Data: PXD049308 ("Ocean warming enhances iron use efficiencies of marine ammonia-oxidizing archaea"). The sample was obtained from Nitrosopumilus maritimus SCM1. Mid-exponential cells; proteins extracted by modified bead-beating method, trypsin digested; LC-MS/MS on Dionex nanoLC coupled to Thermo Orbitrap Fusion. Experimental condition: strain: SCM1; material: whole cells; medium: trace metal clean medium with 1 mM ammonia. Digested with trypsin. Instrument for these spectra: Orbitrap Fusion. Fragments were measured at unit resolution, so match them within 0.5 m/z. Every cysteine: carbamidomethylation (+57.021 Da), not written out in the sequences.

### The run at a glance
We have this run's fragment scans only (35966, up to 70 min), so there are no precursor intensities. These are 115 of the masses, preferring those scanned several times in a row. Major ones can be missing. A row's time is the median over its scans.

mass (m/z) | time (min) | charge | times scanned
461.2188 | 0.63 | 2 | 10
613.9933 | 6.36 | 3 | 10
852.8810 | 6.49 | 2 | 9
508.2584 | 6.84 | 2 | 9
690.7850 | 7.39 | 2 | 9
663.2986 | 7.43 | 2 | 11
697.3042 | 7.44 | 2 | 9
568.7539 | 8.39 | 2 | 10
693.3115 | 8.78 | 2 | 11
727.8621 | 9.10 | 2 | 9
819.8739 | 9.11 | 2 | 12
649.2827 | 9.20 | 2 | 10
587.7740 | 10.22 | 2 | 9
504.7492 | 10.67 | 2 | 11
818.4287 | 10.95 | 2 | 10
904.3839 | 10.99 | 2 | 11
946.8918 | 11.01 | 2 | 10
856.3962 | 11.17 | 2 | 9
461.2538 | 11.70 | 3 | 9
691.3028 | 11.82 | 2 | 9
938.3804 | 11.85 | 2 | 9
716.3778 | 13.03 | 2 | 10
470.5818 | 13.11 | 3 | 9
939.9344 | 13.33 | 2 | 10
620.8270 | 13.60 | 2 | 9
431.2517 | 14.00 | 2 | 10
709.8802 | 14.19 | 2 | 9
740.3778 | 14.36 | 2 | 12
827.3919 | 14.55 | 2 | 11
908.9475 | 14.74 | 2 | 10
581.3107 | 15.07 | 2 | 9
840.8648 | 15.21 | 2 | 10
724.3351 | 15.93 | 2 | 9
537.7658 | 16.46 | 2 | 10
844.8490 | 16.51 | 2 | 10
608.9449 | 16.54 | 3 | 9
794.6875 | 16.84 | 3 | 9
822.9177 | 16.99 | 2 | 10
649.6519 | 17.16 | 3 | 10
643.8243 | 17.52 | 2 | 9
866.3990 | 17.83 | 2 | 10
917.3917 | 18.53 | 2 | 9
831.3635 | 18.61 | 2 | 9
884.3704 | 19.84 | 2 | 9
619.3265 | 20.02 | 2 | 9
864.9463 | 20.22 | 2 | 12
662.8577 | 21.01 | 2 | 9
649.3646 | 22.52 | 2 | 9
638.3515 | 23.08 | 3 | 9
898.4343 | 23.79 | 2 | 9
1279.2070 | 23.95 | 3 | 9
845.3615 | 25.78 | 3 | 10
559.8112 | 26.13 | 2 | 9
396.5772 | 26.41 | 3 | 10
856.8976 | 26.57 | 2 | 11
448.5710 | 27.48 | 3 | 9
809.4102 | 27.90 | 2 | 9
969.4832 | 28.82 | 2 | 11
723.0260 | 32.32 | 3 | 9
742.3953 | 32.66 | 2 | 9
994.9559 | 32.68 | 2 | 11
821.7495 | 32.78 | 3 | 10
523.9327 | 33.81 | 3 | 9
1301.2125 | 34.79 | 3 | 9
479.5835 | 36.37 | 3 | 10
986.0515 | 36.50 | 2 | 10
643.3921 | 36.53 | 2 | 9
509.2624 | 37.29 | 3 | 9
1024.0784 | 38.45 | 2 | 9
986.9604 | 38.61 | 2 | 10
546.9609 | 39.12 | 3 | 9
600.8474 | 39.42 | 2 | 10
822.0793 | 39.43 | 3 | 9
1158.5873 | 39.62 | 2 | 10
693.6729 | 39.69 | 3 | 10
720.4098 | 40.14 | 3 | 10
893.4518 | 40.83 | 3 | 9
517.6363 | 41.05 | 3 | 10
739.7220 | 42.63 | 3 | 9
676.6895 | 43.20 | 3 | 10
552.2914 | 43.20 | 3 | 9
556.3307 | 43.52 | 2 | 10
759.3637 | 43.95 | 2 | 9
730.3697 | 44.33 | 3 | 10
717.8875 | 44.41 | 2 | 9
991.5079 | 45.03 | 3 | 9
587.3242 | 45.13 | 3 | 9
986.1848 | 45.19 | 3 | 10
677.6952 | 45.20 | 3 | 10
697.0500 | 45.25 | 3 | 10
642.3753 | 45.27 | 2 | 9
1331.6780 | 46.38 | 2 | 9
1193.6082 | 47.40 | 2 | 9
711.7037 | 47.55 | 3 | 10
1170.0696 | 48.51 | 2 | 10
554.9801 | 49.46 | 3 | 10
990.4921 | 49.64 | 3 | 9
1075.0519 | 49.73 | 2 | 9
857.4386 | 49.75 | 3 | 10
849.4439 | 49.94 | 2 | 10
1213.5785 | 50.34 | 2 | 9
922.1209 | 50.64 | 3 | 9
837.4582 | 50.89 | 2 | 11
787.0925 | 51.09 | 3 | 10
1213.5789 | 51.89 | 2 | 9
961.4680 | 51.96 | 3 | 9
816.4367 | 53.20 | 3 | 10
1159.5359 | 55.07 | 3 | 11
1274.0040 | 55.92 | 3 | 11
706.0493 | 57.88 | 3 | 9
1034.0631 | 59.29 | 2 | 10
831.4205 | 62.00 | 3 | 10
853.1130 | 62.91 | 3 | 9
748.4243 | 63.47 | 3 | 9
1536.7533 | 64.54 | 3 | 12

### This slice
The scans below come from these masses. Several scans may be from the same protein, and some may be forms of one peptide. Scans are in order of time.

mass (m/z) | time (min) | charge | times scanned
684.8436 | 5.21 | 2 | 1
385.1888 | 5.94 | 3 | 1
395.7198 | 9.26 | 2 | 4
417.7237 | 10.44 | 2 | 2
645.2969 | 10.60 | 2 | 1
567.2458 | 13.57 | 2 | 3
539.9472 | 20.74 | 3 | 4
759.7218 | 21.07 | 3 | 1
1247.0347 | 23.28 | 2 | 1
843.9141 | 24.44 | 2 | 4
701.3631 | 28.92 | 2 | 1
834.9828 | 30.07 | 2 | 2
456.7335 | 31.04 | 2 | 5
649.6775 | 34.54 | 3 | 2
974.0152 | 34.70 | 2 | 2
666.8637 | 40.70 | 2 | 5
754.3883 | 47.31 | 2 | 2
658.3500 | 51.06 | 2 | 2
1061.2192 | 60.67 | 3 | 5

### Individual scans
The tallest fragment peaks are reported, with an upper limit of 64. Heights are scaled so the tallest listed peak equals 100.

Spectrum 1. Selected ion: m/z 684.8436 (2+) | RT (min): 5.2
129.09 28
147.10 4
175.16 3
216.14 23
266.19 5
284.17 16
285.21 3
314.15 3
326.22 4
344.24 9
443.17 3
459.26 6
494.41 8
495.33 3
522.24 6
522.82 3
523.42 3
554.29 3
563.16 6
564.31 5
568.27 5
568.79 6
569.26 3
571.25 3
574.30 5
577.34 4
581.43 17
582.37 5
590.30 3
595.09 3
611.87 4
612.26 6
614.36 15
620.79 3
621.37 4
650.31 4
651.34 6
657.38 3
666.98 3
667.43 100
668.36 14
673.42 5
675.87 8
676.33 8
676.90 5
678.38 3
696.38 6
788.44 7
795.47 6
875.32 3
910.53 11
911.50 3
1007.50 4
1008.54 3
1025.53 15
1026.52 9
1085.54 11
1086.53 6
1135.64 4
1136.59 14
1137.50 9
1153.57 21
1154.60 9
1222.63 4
Best candidate: SKQDDVDSPIHK
Reliability: 0.99
Source protein: Cyclase family protein (Nmar_0142, A9A1S1)
Fragment annotation: 129.09 y(1)-H2O, 147.10 y(1), 216.14 b(2), 266.19 y(2)-H2O, 284.17 y(2), 326.22 b(3)-H2O, 344.24 b(3), 459.26 b(4), 494.41 y(4), 495.33 y(4) iso1, 574.30 b(5), 577.34 y(10)²⁺, 581.43 y(5), 582.37 y(5) iso1, 673.42 b(6), 675.87 p-H2O²⁺, 678.38 y(6)-H2O, 696.38 y(6), 788.44 b(7), 795.47 y(7), 875.32 b(8), 910.53 y(8), 911.50 y(8) iso1, 1007.50 y(9)-H2O, 1025.53 y(9), 1026.52 y(9) iso1, 1085.54 b(10), 1086.53 b(10) iso1, 1135.64 y(10)-H2O, 1136.59 y(10)-NH3, 1137.50 y(10)-NH3 iso1, 1153.57 y(10), 1154.60 y(10) iso1, 1222.63 b(11)

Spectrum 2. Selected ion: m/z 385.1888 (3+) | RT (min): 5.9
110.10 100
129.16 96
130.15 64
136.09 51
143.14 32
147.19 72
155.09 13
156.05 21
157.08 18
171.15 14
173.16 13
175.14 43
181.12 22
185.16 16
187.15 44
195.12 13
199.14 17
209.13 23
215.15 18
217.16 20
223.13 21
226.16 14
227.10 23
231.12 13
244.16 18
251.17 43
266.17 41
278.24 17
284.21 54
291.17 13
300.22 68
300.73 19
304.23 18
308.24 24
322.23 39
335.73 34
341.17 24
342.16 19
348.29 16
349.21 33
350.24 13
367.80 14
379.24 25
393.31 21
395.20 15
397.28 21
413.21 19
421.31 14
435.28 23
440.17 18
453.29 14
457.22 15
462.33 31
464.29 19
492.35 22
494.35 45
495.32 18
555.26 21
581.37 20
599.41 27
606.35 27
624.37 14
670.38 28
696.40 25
Against scan 1, this peptide measures about 215.13 Da lighter. Recurring here: that scan's y(1), y(2), y(4), y(5) and y(6). Moved by the same mass: that scan's b(4) to 244.16 (b(2) here).
Best candidate: QDDVDSPIHK
Reliability: 0.99
Source protein: Cyclase family protein (Nmar_0142, A9A1S1)
Fragment annotation: 110.10 H immonium, 129.16 y(1)-H2O, 147.19 y(1), 226.16 b(2)-H2O, 244.16 b(2), 266.17 y(2)-H2O or y(7)³⁺, 284.21 y(2), 291.17 y(5)²⁺, 341.17 b(3)-H2O, 397.28 y(3), 440.17 b(4)-H2O, 494.35 y(4), 495.32 y(4) iso1, 581.37 y(5), 696.40 y(6)

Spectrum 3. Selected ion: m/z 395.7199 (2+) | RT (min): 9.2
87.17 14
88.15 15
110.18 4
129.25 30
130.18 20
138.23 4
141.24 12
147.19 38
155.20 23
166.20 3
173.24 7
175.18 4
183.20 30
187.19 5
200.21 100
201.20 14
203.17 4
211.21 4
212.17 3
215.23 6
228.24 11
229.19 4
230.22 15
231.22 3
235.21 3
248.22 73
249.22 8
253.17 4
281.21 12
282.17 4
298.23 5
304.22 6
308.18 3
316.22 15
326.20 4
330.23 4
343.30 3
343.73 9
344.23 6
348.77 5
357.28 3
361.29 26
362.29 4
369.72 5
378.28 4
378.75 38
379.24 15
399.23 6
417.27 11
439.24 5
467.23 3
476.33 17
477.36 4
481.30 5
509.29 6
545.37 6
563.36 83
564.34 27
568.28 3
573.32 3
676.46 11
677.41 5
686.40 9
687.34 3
Best candidate: NLSDITK
Reliability: 0.99
Source protein: LPPG domain containing protein (Nmar_0626, A9A393)
Fragment annotation: 87.17 a(1), 129.25 y(1)-H2O, 147.19 y(1), 200.21 a(2), 211.21 b(2)-NH3, 228.24 b(2), 230.22 y(2)-H2O, 248.22 y(2), 298.23 b(3)-NH3, 343.30 y(3)-H2O, 344.23 y(3)-NH3, 361.29 y(3), 362.29 y(3) iso1, 476.33 y(4), 477.36 y(4) iso1, 545.37 y(5)-H2O, 563.36 y(5), 564.34 y(5) iso1, 676.46 y(6), 677.41 y(6) iso1

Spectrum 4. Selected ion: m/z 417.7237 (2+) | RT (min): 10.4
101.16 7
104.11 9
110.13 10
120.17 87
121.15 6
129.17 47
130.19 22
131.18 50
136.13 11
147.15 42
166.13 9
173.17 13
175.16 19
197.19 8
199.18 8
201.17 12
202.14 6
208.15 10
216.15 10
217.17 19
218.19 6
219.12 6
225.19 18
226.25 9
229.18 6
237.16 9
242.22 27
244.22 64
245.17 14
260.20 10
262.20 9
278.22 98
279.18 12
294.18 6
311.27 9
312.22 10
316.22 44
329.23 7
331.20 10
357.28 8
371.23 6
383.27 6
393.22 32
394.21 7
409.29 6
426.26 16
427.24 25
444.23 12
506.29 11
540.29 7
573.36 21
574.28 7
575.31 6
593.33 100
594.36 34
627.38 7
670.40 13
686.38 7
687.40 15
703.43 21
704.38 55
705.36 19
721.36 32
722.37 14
Best candidate: IQSLDMK
Reliability: 0.99
Source protein: LPPG domain containing protein (Nmar_0626, A9A393)
Fragment annotation: 104.11 M immonium, 129.17 y(1)-H2O, 147.15 y(1), 225.19 b(2)-NH3, 242.22 b(2), 260.20 y(2)-H2O, 278.22 y(2), 311.27 b(3)-H2O, 312.22 b(3)-NH3, 329.23 b(3), 393.22 y(3), 394.21 y(3) iso1, 506.29 y(4), 540.29 b(5)-NH3, 593.33 y(5), 594.36 y(5) iso1, 670.40 b(6)-H2O, 721.36 y(6), 722.37 y(6) iso1

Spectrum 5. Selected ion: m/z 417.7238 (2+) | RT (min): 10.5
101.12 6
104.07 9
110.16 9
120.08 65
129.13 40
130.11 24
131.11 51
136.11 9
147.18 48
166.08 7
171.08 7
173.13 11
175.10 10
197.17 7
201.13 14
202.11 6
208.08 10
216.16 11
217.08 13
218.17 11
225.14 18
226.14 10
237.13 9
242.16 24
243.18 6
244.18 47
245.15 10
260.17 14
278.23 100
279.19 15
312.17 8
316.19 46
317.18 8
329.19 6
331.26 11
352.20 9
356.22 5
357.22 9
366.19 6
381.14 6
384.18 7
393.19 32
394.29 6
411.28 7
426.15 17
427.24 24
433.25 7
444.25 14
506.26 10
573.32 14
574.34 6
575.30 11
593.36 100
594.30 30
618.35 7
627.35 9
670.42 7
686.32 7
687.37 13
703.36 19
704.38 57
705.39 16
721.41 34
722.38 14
The same precursor as scan 4 and at about the same time. Recurring here: that scan's b(2), b(3), y(1), y(2), y(3), y(4), y(5) and y(6).
Best candidate: IQSLDMK
Reliability: 0.99
Source protein: LPPG domain containing protein (Nmar_0626, A9A393)
Fragment annotation: 104.07 M immonium, 129.13 y(1)-H2O, 147.18 y(1), 225.14 b(2)-NH3, 242.16 b(2), 260.17 y(2)-H2O, 278.23 y(2), 312.17 b(3)-NH3, 329.19 b(3), 393.19 y(3), 394.29 y(3) iso1, 506.26 y(4), 575.30 y(5)-H2O, 593.36 y(5), 594.30 y(5) iso1, 670.42 b(6)-H2O, 703.36 y(6)-H2O, 704.38 y(6)-NH3, 705.39 y(6)-NH3 iso1, 721.41 y(6), 722.38 y(6) iso1

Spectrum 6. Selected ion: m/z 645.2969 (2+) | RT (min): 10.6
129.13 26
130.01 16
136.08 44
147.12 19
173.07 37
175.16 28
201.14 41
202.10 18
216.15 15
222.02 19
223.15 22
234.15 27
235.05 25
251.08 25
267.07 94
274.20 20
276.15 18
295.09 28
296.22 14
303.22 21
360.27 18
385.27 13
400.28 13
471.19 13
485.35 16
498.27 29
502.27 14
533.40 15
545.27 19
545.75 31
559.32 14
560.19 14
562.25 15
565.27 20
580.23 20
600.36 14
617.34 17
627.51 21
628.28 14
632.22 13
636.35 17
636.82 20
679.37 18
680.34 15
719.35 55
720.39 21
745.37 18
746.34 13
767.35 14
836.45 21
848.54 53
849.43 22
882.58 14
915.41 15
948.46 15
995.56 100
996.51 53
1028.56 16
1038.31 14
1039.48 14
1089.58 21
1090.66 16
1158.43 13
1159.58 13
Best candidate: MYFEGETEKR
Reliability: 0.99
Source protein: Proton-translocating NADH-quinone oxidoreductase, chain N (Nmar_0286, A9A3Z8)
Fragment annotation: 136.08 Y immonium, 175.16 y(1), 267.07 a(2), 295.09 b(2), 303.22 y(2), 360.27 y(6)²⁺, 498.27 y(8)²⁺, 533.40 y(4), 636.35 p-H2O²⁺, 719.35 y(6), 720.39 y(6) iso1, 848.54 y(7), 849.43 y(7) iso1, 995.56 y(8), 996.51 y(8) iso1, 1158.43 y(9)

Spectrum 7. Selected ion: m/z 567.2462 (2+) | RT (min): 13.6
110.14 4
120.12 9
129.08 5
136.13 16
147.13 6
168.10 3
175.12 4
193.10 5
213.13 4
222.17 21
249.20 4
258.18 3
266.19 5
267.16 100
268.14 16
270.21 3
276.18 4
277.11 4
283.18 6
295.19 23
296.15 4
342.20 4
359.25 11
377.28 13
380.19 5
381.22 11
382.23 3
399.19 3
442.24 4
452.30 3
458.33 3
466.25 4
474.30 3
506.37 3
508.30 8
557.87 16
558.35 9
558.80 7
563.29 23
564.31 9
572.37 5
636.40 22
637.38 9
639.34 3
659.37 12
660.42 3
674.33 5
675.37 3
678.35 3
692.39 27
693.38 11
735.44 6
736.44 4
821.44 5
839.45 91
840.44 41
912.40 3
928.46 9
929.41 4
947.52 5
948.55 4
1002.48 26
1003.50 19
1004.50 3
Compared with scan 6, the neutral mass is about 156.10 Da lighter. The peaks in common include that scan's b(2). Moved by the same mass: scan 6's y(2) to 147.13 (y(1) here), y(4) to 377.28 (y(3) here), y(6) to 563.29 (y(5) here), y(7) to 692.39 (y(6) here), y(8) to 839.45 (y(7) here).
Best candidate: MYFEGETEK
Reliability: 0.99
Source protein: Proton-translocating NADH-quinone oxidoreductase, chain N (Nmar_0286, A9A3Z8)
Fragment annotation: 120.12 F immonium, 129.08 y(1)-H2O, 136.13 Y immonium, 147.13 y(1), 258.18 y(2)-H2O, 267.16 a(2), 276.18 y(2), 295.19 b(2), 359.25 y(3)-H2O, 377.28 y(3), 442.24 b(3), 506.37 y(4), 558.35 p-H2O²⁺, 563.29 y(5), 564.31 y(5) iso1, 674.33 y(6)-H2O, 692.39 y(6), 693.38 y(6) iso1, 821.44 y(7)-H2O, 839.45 y(7), 840.44 y(7) iso1, 1002.48 y(8), 1003.50 y(8) iso1

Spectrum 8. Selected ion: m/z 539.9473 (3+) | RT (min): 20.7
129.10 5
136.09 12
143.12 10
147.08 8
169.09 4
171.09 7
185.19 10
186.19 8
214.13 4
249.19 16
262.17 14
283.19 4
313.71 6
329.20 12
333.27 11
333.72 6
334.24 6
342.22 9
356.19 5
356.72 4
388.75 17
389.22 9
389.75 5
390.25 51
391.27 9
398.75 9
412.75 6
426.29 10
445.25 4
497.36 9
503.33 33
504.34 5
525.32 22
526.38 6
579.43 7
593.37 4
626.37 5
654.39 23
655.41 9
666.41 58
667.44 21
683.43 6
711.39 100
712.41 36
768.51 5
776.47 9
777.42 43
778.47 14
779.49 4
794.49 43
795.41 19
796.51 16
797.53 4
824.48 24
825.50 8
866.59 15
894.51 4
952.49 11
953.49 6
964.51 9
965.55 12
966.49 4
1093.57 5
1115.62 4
Best candidate: GRDPVEGIQYIGADK
Reliability: 0.99
Source protein: LPPG domain containing protein (Nmar_0626, A9A393)
Fragment annotation: 129.10 y(1)-H2O, 136.09 Y immonium, 147.08 y(1), 214.13 b(2), 262.17 y(2), 329.20 b(3), 333.27 y(3), 333.72 y(6)²⁺, 356.19 b(7)²⁺, 388.75 y(7)-H2O²⁺, 390.25 y(4), 391.27 y(4) iso1, 412.75 b(8)²⁺, 426.29 b(4), 445.25 y(8)-H2O²⁺, 497.36 a(5), 503.33 y(5), 504.34 y(5) iso1, 525.32 b(5), 526.38 b(5) iso1, 626.37 a(6), 654.39 b(6), 655.41 b(6) iso1, 666.41 y(6), 667.44 y(6) iso1, 711.39 b(7), 712.41 b(7) iso1, 776.47 y(7)-H2O, 777.42 y(7)-NH3, 778.47 y(7)-NH3 iso1, 794.49 y(7), 795.41 y(7) iso1, 824.48 b(8), 825.50 b(8) iso1, 952.49 b(9), 953.49 b(9) iso1, 964.51 y(9), 1093.57 y(10), 1115.62 b(10)

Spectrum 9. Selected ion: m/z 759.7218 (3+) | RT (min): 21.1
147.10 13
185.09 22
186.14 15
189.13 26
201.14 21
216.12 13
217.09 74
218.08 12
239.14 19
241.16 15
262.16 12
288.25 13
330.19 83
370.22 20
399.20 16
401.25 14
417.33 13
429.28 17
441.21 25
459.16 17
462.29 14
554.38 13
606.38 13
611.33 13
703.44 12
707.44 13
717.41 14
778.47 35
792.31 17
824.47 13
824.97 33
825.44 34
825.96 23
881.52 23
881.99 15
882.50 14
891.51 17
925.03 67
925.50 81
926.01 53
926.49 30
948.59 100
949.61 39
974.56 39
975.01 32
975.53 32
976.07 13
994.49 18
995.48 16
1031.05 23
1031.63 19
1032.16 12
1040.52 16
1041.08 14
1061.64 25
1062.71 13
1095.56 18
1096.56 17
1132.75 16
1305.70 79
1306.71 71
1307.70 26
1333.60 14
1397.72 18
Best candidate: SELVSISQKPITSDSNESLDK
Reliability: 0.99
Source protein: Signal transduction protein with CBS domains (Nmar_1271, A9A1I8)
Fragment annotation: 147.10 y(1), 189.13 a(2), 217.09 b(2), 262.16 y(2), 330.19 b(3), 401.25 a(4), 429.28 b(4), 462.29 y(4), 611.33 b(6)-H2O or y(17)-H2O³⁺, 717.41 y(13)²⁺, 792.31 y(7), 824.97 y(15)²⁺, 881.52 y(16)²⁺, 925.03 y(17)²⁺, 974.56 y(18)²⁺, 994.49 y(9), 1031.05 y(19)²⁺, 1095.56 y(10) or y(20)²⁺, 1305.70 y(12), 1306.71 y(12) iso1

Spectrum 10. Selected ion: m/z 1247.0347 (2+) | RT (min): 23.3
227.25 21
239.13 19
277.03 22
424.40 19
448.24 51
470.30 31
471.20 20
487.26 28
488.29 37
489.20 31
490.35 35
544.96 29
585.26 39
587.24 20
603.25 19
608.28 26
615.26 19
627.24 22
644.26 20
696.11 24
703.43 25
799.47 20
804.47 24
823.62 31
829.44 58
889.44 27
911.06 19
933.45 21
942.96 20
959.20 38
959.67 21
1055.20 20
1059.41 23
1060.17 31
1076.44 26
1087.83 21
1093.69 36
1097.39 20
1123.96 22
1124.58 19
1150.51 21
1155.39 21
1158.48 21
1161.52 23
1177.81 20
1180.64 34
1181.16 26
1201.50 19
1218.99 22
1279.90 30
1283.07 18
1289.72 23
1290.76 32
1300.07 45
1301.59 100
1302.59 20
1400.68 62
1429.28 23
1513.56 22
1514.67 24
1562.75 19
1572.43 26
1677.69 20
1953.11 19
Best candidate: SSSNPEQSYIVTSDTCECPGFK
Reliability: 0.90
Source protein: SWIM-type domain-containing protein (Nmar_0721, A9A4C8)
Fragment annotation: 448.24 y(4), 585.26 b(6)-NH3, 608.28 y(5), 799.47 b(8)-H2O, 1059.41 y(18)²⁺, 1076.44 b(10)-NH3, 1093.69 b(10), 1301.59 y(11), 1302.59 y(11) iso1, 1400.68 y(12), 1513.56 y(13), 1514.67 y(13) iso1

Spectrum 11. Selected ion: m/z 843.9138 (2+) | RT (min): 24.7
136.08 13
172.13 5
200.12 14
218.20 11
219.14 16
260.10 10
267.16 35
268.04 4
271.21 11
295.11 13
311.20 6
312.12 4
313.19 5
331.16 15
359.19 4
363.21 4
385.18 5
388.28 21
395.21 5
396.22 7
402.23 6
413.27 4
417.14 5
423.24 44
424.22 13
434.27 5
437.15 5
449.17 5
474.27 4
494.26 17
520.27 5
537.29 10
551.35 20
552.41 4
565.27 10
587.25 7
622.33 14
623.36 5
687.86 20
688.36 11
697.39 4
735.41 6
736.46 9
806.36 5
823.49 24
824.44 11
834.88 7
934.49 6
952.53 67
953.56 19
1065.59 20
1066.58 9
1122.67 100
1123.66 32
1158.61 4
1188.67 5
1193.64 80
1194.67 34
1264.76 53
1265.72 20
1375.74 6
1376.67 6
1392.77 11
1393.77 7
Best candidate: YMQAAGIESNAYGLAK
Reliability: 0.99
Source protein: LPPG domain containing protein (Nmar_0626, A9A393)
Fragment annotation: 200.12 y(2)-H2O, 218.20 y(2), 267.16 a(2), 295.11 b(2), 313.19 y(3)-H2O, 331.16 y(3), 388.28 y(4), 395.21 a(3), 423.24 b(3), 424.22 b(3) iso1, 494.26 b(4), 537.29 a(5), 551.35 y(5), 552.41 y(5) iso1, 565.27 b(5), 622.33 b(6) or y(6), 687.86 y(14)-H2O²⁺, 735.41 b(7), 736.46 y(7), 823.49 y(8), 824.44 y(8) iso1, 834.88 p-H2O²⁺, 952.53 y(9), 953.56 y(9) iso1, 1065.59 y(10), 1066.58 y(10) iso1, 1122.67 y(11), 1123.66 y(11) iso1, 1193.64 y(12), 1194.67 y(12) iso1, 1264.76 y(13), 1265.72 y(13) iso1, 1375.74 y(14)-NH3, 1376.67 y(14)-NH3 iso1, 1392.77 y(14), 1393.77 y(14) iso1

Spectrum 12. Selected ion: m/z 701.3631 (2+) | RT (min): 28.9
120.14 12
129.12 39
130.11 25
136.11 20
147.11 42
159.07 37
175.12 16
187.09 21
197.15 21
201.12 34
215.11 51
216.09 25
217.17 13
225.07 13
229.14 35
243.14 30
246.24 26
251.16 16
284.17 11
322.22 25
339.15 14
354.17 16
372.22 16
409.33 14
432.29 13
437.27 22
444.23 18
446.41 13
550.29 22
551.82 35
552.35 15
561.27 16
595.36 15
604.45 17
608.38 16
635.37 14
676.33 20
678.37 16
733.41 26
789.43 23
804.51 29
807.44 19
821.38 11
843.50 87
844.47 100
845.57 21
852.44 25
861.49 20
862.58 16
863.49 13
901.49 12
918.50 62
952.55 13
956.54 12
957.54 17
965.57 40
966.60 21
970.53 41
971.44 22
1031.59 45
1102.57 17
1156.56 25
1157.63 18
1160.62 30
Best candidate: GELHLQEYWVK
Reliability: 0.99
Source protein: LPPG domain containing protein (Nmar_0626, A9A393)
Fragment annotation: 129.12 y(1)-H2O, 136.11 Y immonium, 147.11 y(1), 187.09 b(2), 229.14 y(2)-NH3, 246.24 y(2), 409.33 a(4), 432.29 y(3), 437.27 b(4), 550.29 b(5), 551.82 y(8)²⁺, 595.36 y(4), 608.38 y(9)²⁺, 678.37 b(6), 789.43 b(7)-H2O, 807.44 b(7), 852.44 y(6), 952.55 b(8)-H2O, 965.57 y(7), 966.60 y(7) iso1, 970.53 b(8), 971.44 b(8) iso1, 1102.57 y(8), 1156.56 b(9), 1157.63 b(9) iso1

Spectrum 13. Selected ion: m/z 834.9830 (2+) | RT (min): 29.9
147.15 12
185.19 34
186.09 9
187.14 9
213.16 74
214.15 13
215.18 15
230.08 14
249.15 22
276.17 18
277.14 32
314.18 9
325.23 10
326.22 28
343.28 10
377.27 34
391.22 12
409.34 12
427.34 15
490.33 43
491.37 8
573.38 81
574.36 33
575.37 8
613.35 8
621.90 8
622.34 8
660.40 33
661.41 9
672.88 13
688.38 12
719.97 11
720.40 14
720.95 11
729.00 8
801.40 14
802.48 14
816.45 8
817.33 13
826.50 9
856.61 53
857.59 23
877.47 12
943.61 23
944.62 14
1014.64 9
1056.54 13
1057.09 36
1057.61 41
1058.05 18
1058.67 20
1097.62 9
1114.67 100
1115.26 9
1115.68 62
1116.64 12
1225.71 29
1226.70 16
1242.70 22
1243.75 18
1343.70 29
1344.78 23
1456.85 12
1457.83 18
Best candidate: IVLTQGNSPVGIITEK
Reliability: 0.99
Source protein: Signal transduction protein with CBS domains (Nmar_1271, A9A1I8)
Fragment annotation: 147.15 y(1), 185.19 a(2), 213.16 b(2), 276.17 y(2), 326.22 b(3), 377.27 y(3), 409.34 b(4)-H2O, 427.34 b(4), 490.33 y(4), 491.37 y(4) iso1, 621.90 y(12)²⁺, 660.40 y(6), 661.41 y(6) iso1, 729.00 y(14)²⁺, 856.61 y(8), 857.59 y(8) iso1, 943.61 y(9), 944.62 y(9) iso1, 1057.61 y(10), 1097.62 y(11)-NH3, 1114.67 y(11), 1225.71 y(12)-NH3, 1226.70 y(12)-NH3 iso1, 1242.70 y(12), 1243.75 y(12) iso1, 1343.70 y(13), 1344.78 y(13) iso1, 1456.85 y(14)

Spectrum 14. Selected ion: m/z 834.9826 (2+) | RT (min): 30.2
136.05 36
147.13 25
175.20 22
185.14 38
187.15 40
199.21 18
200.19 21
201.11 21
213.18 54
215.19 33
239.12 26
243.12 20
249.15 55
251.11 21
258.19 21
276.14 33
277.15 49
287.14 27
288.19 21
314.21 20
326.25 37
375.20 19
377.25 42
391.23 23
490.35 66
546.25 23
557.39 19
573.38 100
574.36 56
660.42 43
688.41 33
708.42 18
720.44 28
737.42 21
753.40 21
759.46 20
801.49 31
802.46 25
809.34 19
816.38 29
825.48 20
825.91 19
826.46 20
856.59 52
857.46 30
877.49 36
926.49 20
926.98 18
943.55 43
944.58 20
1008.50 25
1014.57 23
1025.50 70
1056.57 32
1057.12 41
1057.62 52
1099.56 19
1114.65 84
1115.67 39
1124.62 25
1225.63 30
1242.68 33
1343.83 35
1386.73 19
The same precursor as scan 13 and at about the same time. Shared peaks include that scan's y(4), y(6), y(8), y(9), y(10), y(11), y(12) and y(13).
Best candidate: IVLTQGNSPVGIITEK
Reliability: 0.99
Source protein: Signal transduction protein with CBS domains (Nmar_1271, A9A1I8)
Fragment annotation: 147.13 y(1), 185.14 a(2), 213.18 b(2), 258.19 y(2)-H2O, 276.14 y(2), 326.25 b(3), 377.25 y(3), 490.35 y(4), 660.42 y(6), 708.42 b(7)-H2O, 759.46 y(7), 825.91 p-H2O²⁺, 856.59 y(8), 857.46 y(8) iso1, 926.49 y(9)-NH3, 943.55 y(9), 944.58 y(9) iso1, 1057.62 y(10), 1114.65 y(11), 1115.67 y(11) iso1, 1242.68 y(12), 1343.83 y(13)

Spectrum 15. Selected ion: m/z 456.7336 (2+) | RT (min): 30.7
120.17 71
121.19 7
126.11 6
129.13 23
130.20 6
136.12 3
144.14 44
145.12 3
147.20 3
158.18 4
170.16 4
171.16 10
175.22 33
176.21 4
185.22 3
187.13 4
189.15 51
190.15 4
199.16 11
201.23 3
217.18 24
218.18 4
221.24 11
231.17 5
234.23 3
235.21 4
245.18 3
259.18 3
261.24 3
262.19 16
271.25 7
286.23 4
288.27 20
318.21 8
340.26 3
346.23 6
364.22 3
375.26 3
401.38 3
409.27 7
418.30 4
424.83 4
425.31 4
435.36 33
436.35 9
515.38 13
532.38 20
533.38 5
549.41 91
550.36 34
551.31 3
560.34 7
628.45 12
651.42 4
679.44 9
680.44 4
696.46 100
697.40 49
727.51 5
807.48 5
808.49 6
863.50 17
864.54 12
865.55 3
Best candidate: DTFNFLR
Reliability: 0.99
Source protein: LPPG domain containing protein (Nmar_0626, A9A393)
Fragment annotation: 120.17 F immonium, 158.18 y(1)-NH3, 175.22 y(1), 189.15 a(2), 199.16 b(2)-H2O, 217.18 b(2), 271.25 y(2)-NH3, 288.27 y(2), 346.23 b(3)-H2O, 364.22 b(3), 418.30 y(3)-NH3, 435.36 y(3), 436.35 y(3) iso1, 532.38 y(4)-NH3, 533.38 y(4)-NH3 iso1, 549.41 y(4), 550.36 y(4) iso1, 679.44 y(5)-NH3, 680.44 y(5)-NH3 iso1, 696.46 y(5), 697.40 y(5) iso1

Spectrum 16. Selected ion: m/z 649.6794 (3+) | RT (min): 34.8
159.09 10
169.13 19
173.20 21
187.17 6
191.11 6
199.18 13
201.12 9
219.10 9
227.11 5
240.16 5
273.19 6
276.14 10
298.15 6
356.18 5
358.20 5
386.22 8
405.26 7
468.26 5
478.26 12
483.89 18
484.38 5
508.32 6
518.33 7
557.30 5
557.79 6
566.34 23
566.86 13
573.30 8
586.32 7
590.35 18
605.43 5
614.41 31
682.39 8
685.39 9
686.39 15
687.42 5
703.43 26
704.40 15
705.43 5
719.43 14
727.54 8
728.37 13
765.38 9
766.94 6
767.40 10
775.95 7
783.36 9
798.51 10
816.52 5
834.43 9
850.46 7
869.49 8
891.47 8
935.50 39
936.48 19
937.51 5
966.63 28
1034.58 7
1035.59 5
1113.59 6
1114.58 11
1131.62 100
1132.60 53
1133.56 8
Best candidate: FAVSANIIPVTDNSIETR
Reliability: 0.99
Source protein: LPPG domain containing protein (Nmar_0626, A9A393)
Fragment annotation: 191.11 a(2), 201.12 b(2)-H2O, 219.10 b(2), 276.14 y(2), 468.26 y(8)²⁺, 518.33 y(4), 566.34 y(10)²⁺, 573.30 b(6)-NH3, 590.35 b(6), 605.43 y(5), 685.39 b(7)-H2O, 686.39 b(7)-NH3, 687.42 b(7)-NH3 iso1, 703.43 b(7), 704.40 b(7) iso1, 719.43 y(6), 727.54 y(13)-H2O²⁺, 798.51 b(8)-H2O, 816.52 b(8), 834.43 y(7), 891.47 y(17)-H2O²⁺, 935.50 y(8), 936.48 y(8) iso1, 1034.58 y(9), 1035.59 y(9) iso1, 1114.58 y(10)-NH3, 1131.62 y(10), 1132.60 y(10) iso1

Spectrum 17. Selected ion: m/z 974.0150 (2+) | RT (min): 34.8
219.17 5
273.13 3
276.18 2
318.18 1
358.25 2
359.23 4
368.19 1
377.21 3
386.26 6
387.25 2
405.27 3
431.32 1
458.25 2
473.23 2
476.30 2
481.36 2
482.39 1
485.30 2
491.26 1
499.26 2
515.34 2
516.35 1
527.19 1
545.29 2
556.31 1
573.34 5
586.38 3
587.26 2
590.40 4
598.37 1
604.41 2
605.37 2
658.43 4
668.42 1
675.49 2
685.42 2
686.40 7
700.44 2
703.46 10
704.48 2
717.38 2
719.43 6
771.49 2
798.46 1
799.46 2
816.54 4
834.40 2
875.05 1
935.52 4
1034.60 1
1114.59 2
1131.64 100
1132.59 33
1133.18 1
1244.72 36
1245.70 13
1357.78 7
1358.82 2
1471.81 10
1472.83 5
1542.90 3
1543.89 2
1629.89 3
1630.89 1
Same neutral mass as scan 16, at another charge and at about the same time. The peaks in common include scan 16's b(2), b(6), b(7), b(8), y(2), y(6), y(8) and y(10).
Best candidate: FAVSANIIPVTDNSIETR
Reliability: 0.99
Source protein: LPPG domain containing protein (Nmar_0626, A9A393)
Fragment annotation: 219.17 b(2), 276.18 y(2), 377.21 a(4), 573.34 b(6)-NH3, 590.40 b(6), 686.40 b(7)-NH3, 703.46 b(7), 704.48 b(7) iso1, 719.43 y(6), 799.46 b(8)-NH3, 816.54 b(8), 935.52 y(8), 1131.64 y(10), 1132.59 y(10) iso1, 1244.72 y(11), 1245.70 y(11) iso1, 1357.78 y(12), 1358.82 y(12) iso1, 1471.81 y(13), 1472.83 y(13) iso1, 1629.89 y(15), 1630.89 y(15) iso1

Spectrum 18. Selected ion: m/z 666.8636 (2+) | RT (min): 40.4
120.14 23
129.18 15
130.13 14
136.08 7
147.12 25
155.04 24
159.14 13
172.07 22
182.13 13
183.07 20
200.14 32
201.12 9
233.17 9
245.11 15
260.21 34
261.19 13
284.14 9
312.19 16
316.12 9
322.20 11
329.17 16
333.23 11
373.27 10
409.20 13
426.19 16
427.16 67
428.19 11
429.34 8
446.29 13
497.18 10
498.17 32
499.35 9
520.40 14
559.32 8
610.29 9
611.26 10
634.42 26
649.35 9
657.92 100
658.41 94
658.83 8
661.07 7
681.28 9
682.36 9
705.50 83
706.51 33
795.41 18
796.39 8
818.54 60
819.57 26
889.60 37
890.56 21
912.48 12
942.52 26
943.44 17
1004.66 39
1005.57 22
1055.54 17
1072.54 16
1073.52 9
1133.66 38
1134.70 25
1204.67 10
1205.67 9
Best candidate: QAEDALANFILK
Reliability: 0.99
Source protein: LPPG domain containing protein (Nmar_0626, A9A393)
Fragment annotation: 120.14 F immonium, 129.18 y(1)-H2O, 147.12 y(1), 172.07 a(2), 182.13 b(2)-H2O, 183.07 b(2)-NH3, 200.14 b(2), 260.21 y(2), 312.19 b(3)-NH3, 329.17 b(3), 373.27 y(3), 426.19 b(4)-H2O, 427.16 b(4)-NH3, 428.19 b(4)-NH3 iso1, 497.18 b(5)-H2O, 498.17 b(5)-NH3, 499.35 b(5)-NH3 iso1, 520.40 y(4), 610.29 b(6)-H2O, 611.26 b(6)-NH3, 634.42 y(5), 657.92 p-H2O²⁺, 681.28 b(7)-H2O, 682.36 b(7)-NH3, 705.50 y(6), 706.51 y(6) iso1, 795.41 b(8)-H2O, 818.54 y(7), 819.57 y(7) iso1, 889.60 y(8), 890.56 y(8) iso1, 942.52 b(9)-H2O, 1004.66 y(9), 1005.57 y(9) iso1, 1055.54 b(10)-H2O, 1133.66 y(10), 1134.70 y(10) iso1, 1204.67 y(11), 1205.67 y(11) iso1

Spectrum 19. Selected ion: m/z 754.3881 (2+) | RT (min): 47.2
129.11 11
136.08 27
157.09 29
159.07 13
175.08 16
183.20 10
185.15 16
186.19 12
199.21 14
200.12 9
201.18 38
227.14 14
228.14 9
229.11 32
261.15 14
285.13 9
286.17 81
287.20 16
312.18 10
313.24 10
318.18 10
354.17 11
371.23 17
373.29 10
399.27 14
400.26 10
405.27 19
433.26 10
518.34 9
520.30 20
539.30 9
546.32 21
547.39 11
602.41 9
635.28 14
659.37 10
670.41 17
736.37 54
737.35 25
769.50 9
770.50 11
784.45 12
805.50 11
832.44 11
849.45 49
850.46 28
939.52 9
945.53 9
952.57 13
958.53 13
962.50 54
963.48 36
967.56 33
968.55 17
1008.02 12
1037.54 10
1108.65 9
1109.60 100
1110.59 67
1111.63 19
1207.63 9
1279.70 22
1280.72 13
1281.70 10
Best candidate: DIGLFLLTDDTER
Reliability: 0.85
Next best: DLGIFLLTDDTER - 0.10
These differ only by I and L, which have the same mass.
Source protein: Signal transduction protein with CBS domains (Nmar_1271, A9A1I8)
Fragment annotation under the best match: 157.09 y(1)-H2O, 175.08 y(1), 201.18 a(2), 229.11 b(2), 286.17 b(3), 371.23 a(4), 399.27 b(4), 405.27 y(3), 518.34 a(5), 520.30 y(4), 546.32 b(5), 635.28 y(5), 659.37 b(6), 736.37 y(6), 737.35 y(6) iso1, 832.44 y(7)-NH3, 849.45 y(7), 850.46 y(7) iso1, 945.53 y(8)-NH3, 962.50 y(8), 963.48 y(8) iso1, 1109.60 y(9), 1110.59 y(9) iso1, 1279.70 y(11), 1280.72 y(11) iso1

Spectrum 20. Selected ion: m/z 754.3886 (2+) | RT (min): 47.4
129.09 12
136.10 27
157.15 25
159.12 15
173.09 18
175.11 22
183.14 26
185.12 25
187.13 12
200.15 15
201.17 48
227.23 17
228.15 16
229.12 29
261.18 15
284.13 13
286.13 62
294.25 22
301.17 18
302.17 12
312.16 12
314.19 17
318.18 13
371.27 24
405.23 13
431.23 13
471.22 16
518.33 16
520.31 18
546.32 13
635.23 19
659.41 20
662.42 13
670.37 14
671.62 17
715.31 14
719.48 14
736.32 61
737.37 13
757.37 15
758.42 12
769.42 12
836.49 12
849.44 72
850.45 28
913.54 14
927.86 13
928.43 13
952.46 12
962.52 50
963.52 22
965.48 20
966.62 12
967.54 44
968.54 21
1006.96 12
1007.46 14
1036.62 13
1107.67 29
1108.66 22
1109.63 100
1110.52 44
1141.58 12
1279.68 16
The same precursor as scan 19 and at about the same time. The peaks in common include scan 19's y(3), y(4), y(5), y(6), y(7), y(8), y(9) and y(11).
Best candidate: DIGLFLLTDDTER
Reliability: 0.85
Next best: DLGIFLLTDDTER - 0.10
These differ only by I and L, which have the same mass.
Source protein: Signal transduction protein with CBS domains (Nmar_1271, A9A1I8)
Fragment annotation under the best match: 157.15 y(1)-H2O, 175.11 y(1), 201.17 a(2), 229.12 b(2), 286.13 b(3), 371.27 a(4), 405.23 y(3), 518.33 a(5), 520.31 y(4), 546.32 b(5), 635.23 y(5), 659.41 b(6), 736.32 y(6), 737.37 y(6) iso1, 849.44 y(7), 850.45 y(7) iso1, 962.52 y(8), 963.52 y(8) iso1, 1109.63 y(9), 1110.52 y(9) iso1, 1279.68 y(11)

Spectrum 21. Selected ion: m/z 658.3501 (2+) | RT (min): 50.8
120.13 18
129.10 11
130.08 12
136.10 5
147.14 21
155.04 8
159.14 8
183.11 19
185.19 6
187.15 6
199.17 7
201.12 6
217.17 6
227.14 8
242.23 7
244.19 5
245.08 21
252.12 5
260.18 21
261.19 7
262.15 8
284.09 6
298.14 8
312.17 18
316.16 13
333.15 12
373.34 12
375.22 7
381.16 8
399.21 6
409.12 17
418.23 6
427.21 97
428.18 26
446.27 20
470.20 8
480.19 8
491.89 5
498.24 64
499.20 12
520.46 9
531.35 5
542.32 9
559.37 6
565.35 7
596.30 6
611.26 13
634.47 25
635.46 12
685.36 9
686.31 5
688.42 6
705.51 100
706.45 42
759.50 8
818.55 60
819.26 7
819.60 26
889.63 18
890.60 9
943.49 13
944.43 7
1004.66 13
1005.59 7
Against scan 18, this peptide measures about 17.03 Da lighter. Shared peaks include that scan's y(2), y(3), y(4), y(5), y(6), y(7), y(8) and y(9). Moved by the same mass: scan 18's b(2) to 183.11, b(3) to 312.17.
Best candidate: (-17.03)-QAEDALANFILK
Reliability: 0.99
Source protein: LPPG domain containing protein (Nmar_0626, A9A393)
Fragment annotation: 120.13 F immonium, 129.10 y(1)-H2O, 130.08 y(1)-NH3, 147.14 y(1), 155.04 a(2), 183.11 b(2), 242.23 y(2)-H2O, 260.18 y(2), 284.09 a(3), 312.17 b(3), 373.34 y(3), 399.21 a(4), 409.12 b(4)-H2O, 427.21 b(4), 428.18 b(4) iso1, 470.20 a(5), 480.19 b(5)-H2O, 498.24 b(5), 499.20 b(5) iso1, 520.46 y(4), 611.26 b(6), 634.47 y(5), 635.46 y(5) iso1, 688.42 y(6)-NH3, 705.51 y(6), 706.45 y(6) iso1, 818.55 y(7), 889.63 y(8), 890.60 y(8) iso1, 943.49 b(9), 944.43 b(9) iso1, 1004.66 y(9), 1005.59 y(9) iso1

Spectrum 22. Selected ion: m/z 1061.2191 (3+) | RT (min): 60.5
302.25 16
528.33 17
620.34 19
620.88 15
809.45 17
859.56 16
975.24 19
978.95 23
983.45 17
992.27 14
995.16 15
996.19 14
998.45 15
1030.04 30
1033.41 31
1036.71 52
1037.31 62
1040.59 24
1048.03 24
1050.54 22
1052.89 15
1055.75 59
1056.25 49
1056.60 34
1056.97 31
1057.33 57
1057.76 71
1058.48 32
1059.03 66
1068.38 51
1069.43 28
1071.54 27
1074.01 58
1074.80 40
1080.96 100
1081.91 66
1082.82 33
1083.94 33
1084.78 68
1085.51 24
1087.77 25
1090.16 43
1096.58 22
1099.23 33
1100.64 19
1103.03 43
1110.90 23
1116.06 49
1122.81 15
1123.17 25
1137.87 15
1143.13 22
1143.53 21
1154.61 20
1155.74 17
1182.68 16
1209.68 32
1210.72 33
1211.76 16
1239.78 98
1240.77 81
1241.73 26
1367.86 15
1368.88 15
Best candidate: MGLVPFHQWLPDTYEGAPSPVTALLAAATK
Reliability: 0.90
Source protein: Proton-translocating NADH-quinone oxidoreductase, chain N (Nmar_0286, A9A3Z8)
Fragment annotation: 302.25 b(3) or y(3)-NH3, 528.33 y(11)²⁺, 859.56 y(9), 1055.75 y(11), 1096.58 b(9), 1209.68 b(10), 1239.78 y(13), 1240.77 y(13) iso1, 1367.86 y(15), 1368.88 y(15) iso1

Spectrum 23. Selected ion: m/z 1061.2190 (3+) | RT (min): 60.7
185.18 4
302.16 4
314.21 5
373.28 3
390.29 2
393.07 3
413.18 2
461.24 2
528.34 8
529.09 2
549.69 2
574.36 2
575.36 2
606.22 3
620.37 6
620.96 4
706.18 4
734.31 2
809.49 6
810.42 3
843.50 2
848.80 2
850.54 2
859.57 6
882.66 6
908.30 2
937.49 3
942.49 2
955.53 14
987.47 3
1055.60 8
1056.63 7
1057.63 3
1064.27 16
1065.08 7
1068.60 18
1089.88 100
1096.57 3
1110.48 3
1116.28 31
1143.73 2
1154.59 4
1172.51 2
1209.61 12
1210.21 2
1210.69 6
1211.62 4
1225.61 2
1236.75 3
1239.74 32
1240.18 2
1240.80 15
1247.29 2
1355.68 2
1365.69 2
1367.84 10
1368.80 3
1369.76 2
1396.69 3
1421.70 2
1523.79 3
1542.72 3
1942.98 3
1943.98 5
The same precursor as scan 22 and at about the same time. Recurring here: scan 22's b(9), b(10), y(9), y(11)²⁺, y(13) and y(15).
Best candidate: MGLVPFHQWLPDTYEGAPSPVTALLAAATK
Reliability: 0.90
Source protein: Proton-translocating NADH-quinone oxidoreductase, chain N (Nmar_0286, A9A3Z8)
Fragment annotation: 390.29 y(4), 461.24 y(5), 528.34 y(11)²⁺, 574.36 y(6), 620.37 y(13)²⁺, 843.50 b(14)²⁺, 859.57 y(9), 1064.27 b(19)²⁺, 1068.60 a(9), 1096.57 b(9), 1209.61 b(10), 1239.74 y(13), 1367.84 y(15), 1368.80 y(15) iso1, 1396.69 b(26)²⁺, 1421.70 b(12), 1942.98 b(17)

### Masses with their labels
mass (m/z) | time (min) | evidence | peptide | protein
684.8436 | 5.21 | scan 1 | SKQDDVDSPIHK | Cyclase family protein (A9A1S1)
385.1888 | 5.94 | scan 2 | QDDVDSPIHK | Cyclase family protein (A9A1S1)
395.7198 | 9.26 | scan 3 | NLSDITK | LPPG domain containing protein (A9A393)
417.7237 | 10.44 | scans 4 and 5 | IQSLDMK | LPPG domain containing protein (A9A393)
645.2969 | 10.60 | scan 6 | MYFEGETEKR | Proton-translocating NADH-quinone oxidoreductase, chain N (A9A3Z8)
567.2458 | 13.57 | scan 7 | MYFEGETEK | Proton-translocating NADH-quinone oxidoreductase, chain N (A9A3Z8)
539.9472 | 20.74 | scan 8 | GRDPVEGIQYIGADK | LPPG domain containing protein (A9A393)
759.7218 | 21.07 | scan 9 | SELVSISQKPITSDSNESLDK | Signal transduction protein with CBS domains (A9A1I8)
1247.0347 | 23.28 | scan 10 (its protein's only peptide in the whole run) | SSSNPEQSYIVTSDTCECPGFK | SWIM-type domain-containing protein (A9A4C8) (rests on one peptide)
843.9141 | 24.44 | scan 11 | YMQAAGIESNAYGLAK | LPPG domain containing protein (A9A393)
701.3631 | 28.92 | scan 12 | GELHLQEYWVK | LPPG domain containing protein (A9A393)
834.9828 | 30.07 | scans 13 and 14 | IVLTQGNSPVGIITEK | Signal transduction protein with CBS domains (A9A1I8)
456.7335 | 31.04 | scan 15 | DTFNFLR | LPPG domain containing protein (A9A393)
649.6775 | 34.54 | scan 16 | FAVSANIIPVTDNSIETR | LPPG domain containing protein (A9A393)
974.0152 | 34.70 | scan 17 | FAVSANIIPVTDNSIETR | LPPG domain containing protein (A9A393)
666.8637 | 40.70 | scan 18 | QAEDALANFILK | LPPG domain containing protein (A9A393)
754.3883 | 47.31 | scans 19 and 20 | DIGLFLLTDDTER | Signal transduction protein with CBS domains (A9A1I8)
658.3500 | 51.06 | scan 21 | (-17.03)-QAEDALANFILK | LPPG domain containing protein (A9A393)
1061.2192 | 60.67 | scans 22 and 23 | MGLVPFHQWLPDTYEGAPSPVTALLAAATK | Proton-translocating NADH-quinone oxidoreductase, chain N (A9A3Z8)

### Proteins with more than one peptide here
- Scans 1 and 2: 2 peptides of Cyclase family protein (Nmar_0142, A9A1S1). These scans cover residues 155-166 of its 214 residues.
- Scans 3, 4, 5, 8, 11, 12, 15, 16, 17, 18 and 21: 8 peptides of LPPG domain containing protein (Nmar_0626, A9A393). These scans cover residues 81-87, 120-126, 132-149, 155-165, 168-182, 249-264, 286-292 and 304-315 of its 319 residues.
- Scans 6, 7, 22 and 23: 3 peptides of Proton-translocating NADH-quinone oxidoreductase, chain N (Nmar_0286, A9A3Z8). These scans cover residues 224-253 and 440-449 of its 494 residues.
- Scans 9, 13, 14, 19 and 20: 3 peptides of Signal transduction protein with CBS domains (Nmar_1271, A9A1I8). These scans cover residues 2-22 and 35-63 of its 285 residues.